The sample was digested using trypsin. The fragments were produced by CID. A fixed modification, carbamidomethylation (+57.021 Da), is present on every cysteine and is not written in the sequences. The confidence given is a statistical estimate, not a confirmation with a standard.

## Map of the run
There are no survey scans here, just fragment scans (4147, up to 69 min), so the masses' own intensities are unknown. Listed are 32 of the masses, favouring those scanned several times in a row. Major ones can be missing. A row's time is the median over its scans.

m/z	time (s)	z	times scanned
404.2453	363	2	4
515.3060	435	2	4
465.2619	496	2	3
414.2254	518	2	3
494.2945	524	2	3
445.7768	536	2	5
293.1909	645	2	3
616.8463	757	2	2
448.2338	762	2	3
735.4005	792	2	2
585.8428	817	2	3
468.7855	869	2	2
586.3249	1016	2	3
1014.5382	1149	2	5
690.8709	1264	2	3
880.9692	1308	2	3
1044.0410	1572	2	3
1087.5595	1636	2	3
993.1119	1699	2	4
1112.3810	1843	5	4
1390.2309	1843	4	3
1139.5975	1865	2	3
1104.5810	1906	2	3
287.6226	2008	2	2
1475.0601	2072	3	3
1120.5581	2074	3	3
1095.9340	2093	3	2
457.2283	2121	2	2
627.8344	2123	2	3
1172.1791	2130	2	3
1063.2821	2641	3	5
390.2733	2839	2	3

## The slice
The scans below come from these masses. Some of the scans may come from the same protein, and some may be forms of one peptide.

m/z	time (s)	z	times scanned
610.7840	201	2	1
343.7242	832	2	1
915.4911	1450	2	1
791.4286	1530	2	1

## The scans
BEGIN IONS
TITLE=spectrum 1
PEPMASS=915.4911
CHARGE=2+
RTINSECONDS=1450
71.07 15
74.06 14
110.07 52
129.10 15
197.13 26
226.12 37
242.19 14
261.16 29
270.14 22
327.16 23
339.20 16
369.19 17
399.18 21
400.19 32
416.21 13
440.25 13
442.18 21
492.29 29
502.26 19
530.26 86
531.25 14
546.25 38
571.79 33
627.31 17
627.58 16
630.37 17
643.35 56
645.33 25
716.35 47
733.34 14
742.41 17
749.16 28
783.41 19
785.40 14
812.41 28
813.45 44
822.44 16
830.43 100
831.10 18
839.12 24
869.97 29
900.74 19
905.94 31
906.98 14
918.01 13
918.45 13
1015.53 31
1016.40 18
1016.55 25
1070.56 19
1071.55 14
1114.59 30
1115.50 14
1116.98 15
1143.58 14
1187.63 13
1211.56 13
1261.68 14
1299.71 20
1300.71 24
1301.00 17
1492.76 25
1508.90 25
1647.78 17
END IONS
ID: AVPATEFVTTAVLPEER
Reliability: 99%
Other candidates: none in contention
Peak assignments:
ion	m/z
y4	530.26
y5	643.35
y6	742.41
y7	813.45
y9	1015.53
y10	1114.59
y11	1261.68
y15^2	830.43
b4	339.20
b5	440.25
b7	716.35
b12	1187.63
b13	1300.71
b11-H2O	1070.56
precursor-NH3^2	906.98
internal PAT	270.14
internal PATE	399.18
internal PATEF	546.25
internal PATEFV	645.33
imm(T)	74.06

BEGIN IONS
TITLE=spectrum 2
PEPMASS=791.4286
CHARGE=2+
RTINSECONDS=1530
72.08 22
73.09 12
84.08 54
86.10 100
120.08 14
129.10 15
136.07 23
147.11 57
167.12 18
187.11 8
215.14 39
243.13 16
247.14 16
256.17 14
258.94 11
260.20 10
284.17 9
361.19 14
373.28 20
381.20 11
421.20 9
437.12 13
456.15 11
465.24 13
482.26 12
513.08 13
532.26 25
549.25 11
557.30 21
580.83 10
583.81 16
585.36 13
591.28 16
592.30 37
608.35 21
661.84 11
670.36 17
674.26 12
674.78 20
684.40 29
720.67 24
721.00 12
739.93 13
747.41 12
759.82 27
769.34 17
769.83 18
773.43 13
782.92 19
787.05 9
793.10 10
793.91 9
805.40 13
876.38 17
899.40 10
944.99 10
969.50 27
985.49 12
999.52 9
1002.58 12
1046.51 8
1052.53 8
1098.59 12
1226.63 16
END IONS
ID: LEISGLPENAYLLK, carrying a sodium ion in place of a proton (+21.982 Da) at an undetermined site
Reliability: 90%
Other candidates: none in contention
Peak assignments:
ion	m/z
y1	147.11
y2	260.20
y3	373.28
y8	969.50
y11	1226.63
y12^2	670.36
b2	243.13
b10	1046.51
y1-H2O	129.10
b5-H2O	482.26
a2	215.14
precursor-NH3^2	782.92
imm(K-NH3)	84.08
imm(L/I)	86.10
imm(Y)	136.07

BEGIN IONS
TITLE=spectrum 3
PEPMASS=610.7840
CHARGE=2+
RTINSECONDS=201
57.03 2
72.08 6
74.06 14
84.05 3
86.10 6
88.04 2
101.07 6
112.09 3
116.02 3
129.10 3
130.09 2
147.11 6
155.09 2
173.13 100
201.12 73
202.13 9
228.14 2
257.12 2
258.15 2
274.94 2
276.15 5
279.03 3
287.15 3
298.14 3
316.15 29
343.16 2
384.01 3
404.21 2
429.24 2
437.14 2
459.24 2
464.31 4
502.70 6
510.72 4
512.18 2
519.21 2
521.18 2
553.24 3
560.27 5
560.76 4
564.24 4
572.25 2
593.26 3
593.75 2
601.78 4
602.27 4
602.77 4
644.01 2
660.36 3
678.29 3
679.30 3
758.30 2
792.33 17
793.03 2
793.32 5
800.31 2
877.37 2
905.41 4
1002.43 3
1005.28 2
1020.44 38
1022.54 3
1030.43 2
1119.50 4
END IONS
ID: TVDLNNCQEK
Reliability: 99%
Other candidates: none in contention
Peak assignments:
ion	m/z
y1	147.11
y2	276.15
y3	404.21
y4	564.24
y5	678.29
y6	792.33
y7	905.41
y8	1020.44
y8^2	510.72
y9	1119.50
y9^2	560.27
b2	201.12
b3	316.15
b4	429.24
y1-H2O	129.10
y1-NH3	130.09
y2-H2O	258.15
y8-H2O	1002.43
b3-H2O	298.14
b7-NH3	800.31
a1	74.06
a2	173.13
precursor-H2O^2	601.78
precursor-NH3^2	602.27
internal LN	228.14
imm(V)	72.08
imm(L/I)	86.10
imm(D)	88.04
imm(Q)	101.07
precursor-NH3^2 iso1	602.77

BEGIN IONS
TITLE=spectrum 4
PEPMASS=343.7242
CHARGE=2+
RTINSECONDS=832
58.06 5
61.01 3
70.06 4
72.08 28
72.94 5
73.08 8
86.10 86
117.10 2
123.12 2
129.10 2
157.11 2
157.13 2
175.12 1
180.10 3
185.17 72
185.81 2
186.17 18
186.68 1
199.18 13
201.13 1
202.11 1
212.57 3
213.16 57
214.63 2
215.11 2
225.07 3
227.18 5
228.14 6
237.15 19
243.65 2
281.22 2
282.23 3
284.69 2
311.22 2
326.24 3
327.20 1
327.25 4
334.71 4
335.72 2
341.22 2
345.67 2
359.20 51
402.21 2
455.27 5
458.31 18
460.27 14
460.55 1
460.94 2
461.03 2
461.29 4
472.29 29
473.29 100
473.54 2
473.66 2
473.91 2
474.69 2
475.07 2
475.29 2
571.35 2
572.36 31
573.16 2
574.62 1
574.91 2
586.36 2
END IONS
ID: VLGALGR with an M+1 precursor
Reliability: 75%
Other candidates: VLAGAVR with an M+1 precursor [5%]
The evidence is split between these peptides.
Peak assignments (top candidate):
ion	m/z
y1	175.12
y5	473.29
y6	586.36
b2	213.16
b4	341.22
y2-NH3	215.11
a2	185.17
precursor-NH3^2	334.71
imm(V)	72.08
imm(L/I)	86.10

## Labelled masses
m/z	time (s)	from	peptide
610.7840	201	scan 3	TVDLNNCQEK
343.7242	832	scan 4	VLGALGR with an M+1 precursor (uncertain)
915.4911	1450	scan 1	AVPATEFVTTAVLPEER
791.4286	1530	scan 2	LEISGLPENAYLLK + a sodium ion in place of a proton (+21.982 Da) (site open)